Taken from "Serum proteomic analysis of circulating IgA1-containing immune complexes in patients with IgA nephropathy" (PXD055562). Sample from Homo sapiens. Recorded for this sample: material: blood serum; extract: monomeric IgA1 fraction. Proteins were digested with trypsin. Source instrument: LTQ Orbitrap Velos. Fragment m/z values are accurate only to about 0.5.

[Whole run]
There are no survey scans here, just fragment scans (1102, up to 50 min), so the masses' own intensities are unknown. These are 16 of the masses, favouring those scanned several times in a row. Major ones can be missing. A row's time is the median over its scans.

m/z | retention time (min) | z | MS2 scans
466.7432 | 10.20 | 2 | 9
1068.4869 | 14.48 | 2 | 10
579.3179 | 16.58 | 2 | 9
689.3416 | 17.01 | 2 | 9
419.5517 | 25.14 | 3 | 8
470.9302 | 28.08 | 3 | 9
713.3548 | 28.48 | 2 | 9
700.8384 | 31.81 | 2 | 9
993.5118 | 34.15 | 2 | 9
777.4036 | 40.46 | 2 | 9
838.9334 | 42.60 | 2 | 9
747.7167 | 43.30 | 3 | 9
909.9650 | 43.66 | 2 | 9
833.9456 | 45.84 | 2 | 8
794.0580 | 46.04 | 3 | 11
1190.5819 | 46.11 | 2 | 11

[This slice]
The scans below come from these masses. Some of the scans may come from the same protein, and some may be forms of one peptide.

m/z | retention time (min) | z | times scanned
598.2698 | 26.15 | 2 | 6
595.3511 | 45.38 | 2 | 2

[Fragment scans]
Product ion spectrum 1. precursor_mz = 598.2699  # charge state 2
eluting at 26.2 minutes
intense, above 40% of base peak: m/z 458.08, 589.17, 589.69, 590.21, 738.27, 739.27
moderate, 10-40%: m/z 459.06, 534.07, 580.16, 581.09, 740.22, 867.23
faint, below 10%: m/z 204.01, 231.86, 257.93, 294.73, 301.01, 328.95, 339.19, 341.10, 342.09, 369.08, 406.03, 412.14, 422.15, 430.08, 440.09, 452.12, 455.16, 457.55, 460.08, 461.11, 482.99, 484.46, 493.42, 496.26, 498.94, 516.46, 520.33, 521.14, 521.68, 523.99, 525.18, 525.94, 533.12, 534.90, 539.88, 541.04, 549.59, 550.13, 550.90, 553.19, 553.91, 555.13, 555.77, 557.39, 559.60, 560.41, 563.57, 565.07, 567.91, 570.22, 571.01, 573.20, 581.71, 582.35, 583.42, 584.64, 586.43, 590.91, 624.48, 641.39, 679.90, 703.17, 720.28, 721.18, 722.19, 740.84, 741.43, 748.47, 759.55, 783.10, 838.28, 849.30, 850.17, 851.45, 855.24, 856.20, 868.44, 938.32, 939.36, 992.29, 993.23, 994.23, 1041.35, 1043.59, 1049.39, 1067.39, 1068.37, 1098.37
Best hit: PGCAEPWNHGK, very high, 99%
Interpreted peaks:
b3	257.93
a4	301.01
b4	328.95
y3	341.10
a5	430.08
b5-H2O	440.09
y4	455.16
b5	458.08
b5 13C	459.06
y9++	521.14
parent-H2O++	589.17
y6-H2O	720.28
y6	738.27
y6 13C	739.27
b8-NH3	838.28
y7-H2O	849.30
b8	855.24
y7	867.23
y8	938.32
y8 13C	939.36
b9	992.29
b9 13C	993.23
y9	1041.35
b10	1049.39
y10	1098.37

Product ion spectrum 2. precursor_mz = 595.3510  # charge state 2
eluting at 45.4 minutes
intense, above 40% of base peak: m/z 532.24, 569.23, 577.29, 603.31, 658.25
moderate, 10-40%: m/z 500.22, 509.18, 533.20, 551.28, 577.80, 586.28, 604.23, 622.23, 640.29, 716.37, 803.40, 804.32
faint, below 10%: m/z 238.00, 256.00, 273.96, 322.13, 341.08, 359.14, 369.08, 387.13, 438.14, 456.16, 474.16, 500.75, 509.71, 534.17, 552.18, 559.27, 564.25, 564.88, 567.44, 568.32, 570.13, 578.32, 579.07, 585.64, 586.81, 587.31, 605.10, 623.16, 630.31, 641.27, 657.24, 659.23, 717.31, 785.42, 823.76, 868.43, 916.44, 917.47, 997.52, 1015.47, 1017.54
Best hit: TFVLAPSSVLR, moderate, 75%
Interpreted peaks:
y3-H2O	369.08
y3	387.13
y4-H2O	456.16
y4	474.16
b5	532.24
b5 13C	533.20
parent-H2O++	586.28
y6-H2O	640.29
y6	658.25
y6 13C	659.23
b7	716.37
b7 13C	717.31
b8	803.40
b8 13C	804.32
b10	1015.47

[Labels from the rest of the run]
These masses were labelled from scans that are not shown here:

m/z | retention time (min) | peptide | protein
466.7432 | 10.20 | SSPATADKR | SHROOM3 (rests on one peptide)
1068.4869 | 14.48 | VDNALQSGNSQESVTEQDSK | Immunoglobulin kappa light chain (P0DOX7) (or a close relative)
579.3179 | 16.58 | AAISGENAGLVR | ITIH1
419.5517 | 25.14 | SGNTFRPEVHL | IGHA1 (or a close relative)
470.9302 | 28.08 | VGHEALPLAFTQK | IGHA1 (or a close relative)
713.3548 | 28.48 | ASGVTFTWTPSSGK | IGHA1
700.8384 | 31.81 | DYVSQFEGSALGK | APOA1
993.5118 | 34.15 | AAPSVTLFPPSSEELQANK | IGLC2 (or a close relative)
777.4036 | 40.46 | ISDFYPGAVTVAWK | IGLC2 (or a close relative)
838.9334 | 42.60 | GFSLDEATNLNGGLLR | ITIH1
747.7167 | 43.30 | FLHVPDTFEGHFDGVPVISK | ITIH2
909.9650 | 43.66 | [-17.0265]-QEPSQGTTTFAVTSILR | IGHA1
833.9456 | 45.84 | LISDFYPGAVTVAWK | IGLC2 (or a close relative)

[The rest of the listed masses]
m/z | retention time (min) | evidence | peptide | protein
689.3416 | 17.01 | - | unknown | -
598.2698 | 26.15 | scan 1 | PGCAEPWNHGK | IGHA1
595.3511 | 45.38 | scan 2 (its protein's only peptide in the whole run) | TFVLAPSSVLR (uncertain) | ANKH, if the peptide is right (rests on one peptide)
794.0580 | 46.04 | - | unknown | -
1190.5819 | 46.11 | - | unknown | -